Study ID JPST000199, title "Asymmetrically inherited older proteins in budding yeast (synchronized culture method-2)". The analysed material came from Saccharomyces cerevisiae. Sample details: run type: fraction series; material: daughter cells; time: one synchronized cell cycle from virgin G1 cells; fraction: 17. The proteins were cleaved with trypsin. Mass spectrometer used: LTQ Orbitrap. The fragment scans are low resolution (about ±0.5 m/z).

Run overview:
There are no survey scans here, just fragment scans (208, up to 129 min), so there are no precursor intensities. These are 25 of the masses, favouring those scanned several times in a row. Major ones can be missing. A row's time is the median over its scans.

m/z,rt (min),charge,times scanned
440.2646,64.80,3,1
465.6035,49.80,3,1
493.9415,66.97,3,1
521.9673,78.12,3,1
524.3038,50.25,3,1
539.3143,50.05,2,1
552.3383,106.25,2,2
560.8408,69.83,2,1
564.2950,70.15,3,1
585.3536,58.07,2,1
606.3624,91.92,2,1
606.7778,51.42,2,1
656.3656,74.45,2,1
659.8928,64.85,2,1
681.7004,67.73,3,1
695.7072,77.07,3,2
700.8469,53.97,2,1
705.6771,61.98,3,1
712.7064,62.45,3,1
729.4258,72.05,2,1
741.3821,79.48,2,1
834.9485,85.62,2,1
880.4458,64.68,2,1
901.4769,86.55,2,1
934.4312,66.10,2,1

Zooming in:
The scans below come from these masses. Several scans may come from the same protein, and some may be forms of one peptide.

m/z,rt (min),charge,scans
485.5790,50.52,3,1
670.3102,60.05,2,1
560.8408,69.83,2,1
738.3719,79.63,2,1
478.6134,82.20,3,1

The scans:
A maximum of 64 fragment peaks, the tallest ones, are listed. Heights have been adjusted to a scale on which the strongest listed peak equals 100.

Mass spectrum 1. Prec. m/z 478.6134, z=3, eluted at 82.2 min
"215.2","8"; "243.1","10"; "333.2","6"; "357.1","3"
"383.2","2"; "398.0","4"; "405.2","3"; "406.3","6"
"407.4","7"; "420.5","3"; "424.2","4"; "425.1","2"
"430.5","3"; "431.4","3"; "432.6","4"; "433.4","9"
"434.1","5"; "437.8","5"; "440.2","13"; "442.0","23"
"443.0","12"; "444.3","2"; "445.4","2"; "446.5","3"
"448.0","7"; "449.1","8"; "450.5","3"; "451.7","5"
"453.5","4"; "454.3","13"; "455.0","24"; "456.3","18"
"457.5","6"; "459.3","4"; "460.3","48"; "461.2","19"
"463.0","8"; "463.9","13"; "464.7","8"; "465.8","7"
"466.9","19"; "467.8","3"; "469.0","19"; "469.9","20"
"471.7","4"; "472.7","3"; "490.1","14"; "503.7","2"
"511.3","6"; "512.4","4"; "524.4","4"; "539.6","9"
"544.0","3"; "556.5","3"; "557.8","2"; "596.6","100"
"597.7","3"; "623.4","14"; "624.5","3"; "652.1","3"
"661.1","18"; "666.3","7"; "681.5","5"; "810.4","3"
Matches:
1. LENVLAIGIAGAHR (0.99)
Source protein: Exosome complex component SKI6 (SKI6, P46948)
Fragment annotation: [(215.2, "a2"), (243.1, "b2"), (357.1, "b3"), (383.2, "y3"), (433.4, "y9++"), (440.2, "y4"), (456.3, "b4"), (457.5, "b4 isotope"), (490.1, "y10++"), (511.3, "y5"), (539.6, "y11++"), (596.6, "y12++"), (623.4, "b6-NH3"), (661.1, "y13++"), (681.5, "y7"), (810.4, "b8")]

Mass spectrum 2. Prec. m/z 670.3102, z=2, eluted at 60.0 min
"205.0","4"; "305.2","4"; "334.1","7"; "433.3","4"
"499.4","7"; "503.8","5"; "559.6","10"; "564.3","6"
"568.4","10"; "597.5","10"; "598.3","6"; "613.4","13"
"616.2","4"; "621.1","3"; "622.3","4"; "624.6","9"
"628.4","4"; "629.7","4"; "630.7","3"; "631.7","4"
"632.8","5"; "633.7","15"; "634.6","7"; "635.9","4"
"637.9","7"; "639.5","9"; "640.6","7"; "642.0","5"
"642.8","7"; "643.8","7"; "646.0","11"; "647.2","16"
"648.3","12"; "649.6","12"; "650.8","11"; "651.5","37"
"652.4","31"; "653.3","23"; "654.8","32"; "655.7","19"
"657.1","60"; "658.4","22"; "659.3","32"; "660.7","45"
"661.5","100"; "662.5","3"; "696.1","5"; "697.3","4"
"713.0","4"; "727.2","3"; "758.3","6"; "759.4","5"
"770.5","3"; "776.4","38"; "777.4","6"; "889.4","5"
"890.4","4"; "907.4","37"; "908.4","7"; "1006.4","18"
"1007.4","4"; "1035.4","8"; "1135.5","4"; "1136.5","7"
Matches:
1. GFEVMYNGHTGK (0.99)
Source protein: DNA-directed RNA polymerase II subunit RPB2 (RPB2, P08518)
Fragment annotation: [(205.0, "b2"), (305.2, "y3"), (334.1, "b3"), (433.3, "b4"), (499.4, "y5"), (503.8, "y9++"), (564.3, "b5"), (568.4, "y10++"), (597.5, "b11++"), (613.4, "y6"), (642.0, "y11++"), (661.5, "precursor-H2O++"), (727.2, "b6"), (758.3, "y7-H2O"), (776.4, "y7"), (777.4, "y7 isotope"), (889.4, "y8-H2O"), (907.4, "y8"), (908.4, "y8 isotope"), (1006.4, "y9"), (1035.4, "b9"), (1135.5, "y10"), (1136.5, "b10")]

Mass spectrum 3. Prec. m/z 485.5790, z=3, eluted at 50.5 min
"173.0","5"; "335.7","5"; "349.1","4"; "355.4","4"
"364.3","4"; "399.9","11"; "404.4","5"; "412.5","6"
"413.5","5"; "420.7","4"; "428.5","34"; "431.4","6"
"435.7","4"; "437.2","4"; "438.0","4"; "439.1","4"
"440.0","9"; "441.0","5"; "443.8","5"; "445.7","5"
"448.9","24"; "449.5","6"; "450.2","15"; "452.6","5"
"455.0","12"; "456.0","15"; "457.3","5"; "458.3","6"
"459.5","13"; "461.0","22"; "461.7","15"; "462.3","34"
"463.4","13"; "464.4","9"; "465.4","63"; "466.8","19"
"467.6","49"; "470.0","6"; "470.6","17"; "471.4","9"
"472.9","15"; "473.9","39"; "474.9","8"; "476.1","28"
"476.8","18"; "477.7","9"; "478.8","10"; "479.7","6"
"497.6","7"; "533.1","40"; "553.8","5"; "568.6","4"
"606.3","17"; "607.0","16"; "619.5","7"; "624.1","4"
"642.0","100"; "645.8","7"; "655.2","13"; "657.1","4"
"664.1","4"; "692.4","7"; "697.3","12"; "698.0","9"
Matches:
1. ATAFHEAGHAIMAK (0.99)
Source protein: Mitochondrial inner membrane i-AAA protease supercomplex subunit YME1 (YME1, P32795)
Fragment annotation: [(173.0, "b2"), (349.1, "y3"), (364.3, "y7++"), (399.9, "y8++"), (428.5, "y12+++"), (461.7, "b9++"), (462.3, "y4"), (463.4, "y4 isotope"), (533.1, "y5 or y10++"), (553.8, "b11++"), (606.3, "y11++"), (642.0, "y12++"), (655.2, "b13++"), (692.4, "y13++")]

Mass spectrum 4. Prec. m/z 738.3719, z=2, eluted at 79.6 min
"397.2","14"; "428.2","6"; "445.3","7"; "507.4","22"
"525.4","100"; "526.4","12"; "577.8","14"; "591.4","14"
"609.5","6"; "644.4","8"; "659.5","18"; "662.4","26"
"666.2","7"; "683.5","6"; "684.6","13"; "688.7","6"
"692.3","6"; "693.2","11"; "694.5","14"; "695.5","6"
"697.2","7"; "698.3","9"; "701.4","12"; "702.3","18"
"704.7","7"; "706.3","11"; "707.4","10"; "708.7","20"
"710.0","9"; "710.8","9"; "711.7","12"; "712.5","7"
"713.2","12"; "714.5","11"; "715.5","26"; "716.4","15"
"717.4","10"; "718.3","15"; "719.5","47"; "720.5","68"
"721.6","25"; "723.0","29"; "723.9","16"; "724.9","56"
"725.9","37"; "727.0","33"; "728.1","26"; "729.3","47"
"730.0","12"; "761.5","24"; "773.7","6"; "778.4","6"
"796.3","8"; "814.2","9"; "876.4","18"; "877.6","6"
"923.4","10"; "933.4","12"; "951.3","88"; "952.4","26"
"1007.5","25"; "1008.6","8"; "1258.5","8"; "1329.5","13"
Matches:
1. GTYFMDVHPPLAK (0.99)
Source protein: Dolichyl-phosphate-mannose--protein mannosyltransferase 1 (PMT1, P33775)
Fragment annotation: [(428.2, "y4"), (507.4, "y5-H2O"), (525.4, "y5"), (526.4, "y5 isotope"), (577.8, "y10++"), (644.4, "y6-H2O"), (659.5, "y11++"), (662.4, "y6"), (697.2, "b6-H2O"), (710.0, "y12++"), (715.5, "b6"), (716.4, "b6 isotope"), (729.3, "precursor-H2O++"), (761.5, "y7"), (796.3, "b7-H2O"), (814.2, "b7"), (876.4, "y8"), (877.6, "y8 isotope"), (933.4, "b8-H2O"), (951.3, "b8"), (952.4, "b8 isotope"), (1007.5, "y9"), (1008.6, "y9 isotope"), (1258.5, "b11"), (1329.5, "b12")]

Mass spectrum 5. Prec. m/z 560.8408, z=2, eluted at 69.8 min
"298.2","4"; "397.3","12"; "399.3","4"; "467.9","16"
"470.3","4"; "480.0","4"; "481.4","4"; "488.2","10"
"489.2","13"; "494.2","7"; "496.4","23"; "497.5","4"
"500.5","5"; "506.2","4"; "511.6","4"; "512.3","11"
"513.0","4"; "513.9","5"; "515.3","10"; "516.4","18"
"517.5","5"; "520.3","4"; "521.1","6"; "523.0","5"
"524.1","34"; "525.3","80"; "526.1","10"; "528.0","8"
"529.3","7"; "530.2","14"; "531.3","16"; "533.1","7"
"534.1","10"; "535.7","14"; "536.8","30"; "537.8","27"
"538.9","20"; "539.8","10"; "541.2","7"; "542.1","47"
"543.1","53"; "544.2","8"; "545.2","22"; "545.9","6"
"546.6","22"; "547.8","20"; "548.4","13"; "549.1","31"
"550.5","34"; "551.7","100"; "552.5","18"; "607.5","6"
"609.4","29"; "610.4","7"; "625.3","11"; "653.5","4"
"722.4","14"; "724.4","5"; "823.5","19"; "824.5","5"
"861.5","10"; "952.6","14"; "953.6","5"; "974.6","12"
Matches:
1. APETLLVHLK (0.99)
Source protein: Ubiquitin carboxyl-terminal hydrolase 10 (UBP10, P53874)
Fragment annotation: [(298.2, "b3"), (397.3, "y3"), (399.3, "b4"), (494.2, "b5-H2O"), (496.4, "y4"), (497.5, "y4 isotope"), (512.3, "b5"), (525.3, "y9++"), (551.7, "precursor-H2O++"), (607.5, "b6-H2O"), (609.4, "y5"), (610.4, "y5 isotope"), (625.3, "b6"), (722.4, "y6"), (724.4, "b7"), (823.5, "y7"), (824.5, "y7 isotope"), (861.5, "b8"), (952.6, "y8"), (953.6, "y8 isotope"), (974.6, "b9")]

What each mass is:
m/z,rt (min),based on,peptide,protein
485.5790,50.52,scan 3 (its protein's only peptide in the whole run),ATAFHEAGHAIMAK,YME1 (rests on one peptide)
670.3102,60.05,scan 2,GFEVMYNGHTGK,RPB2
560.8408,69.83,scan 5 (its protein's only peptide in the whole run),APETLLVHLK,UBP10 (rests on one peptide)
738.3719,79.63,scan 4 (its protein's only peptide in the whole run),GTYFMDVHPPLAK,PMT1 (rests on one peptide)
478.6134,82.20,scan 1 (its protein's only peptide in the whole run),LENVLAIGIAGAHR,SKI6 (rests on one peptide)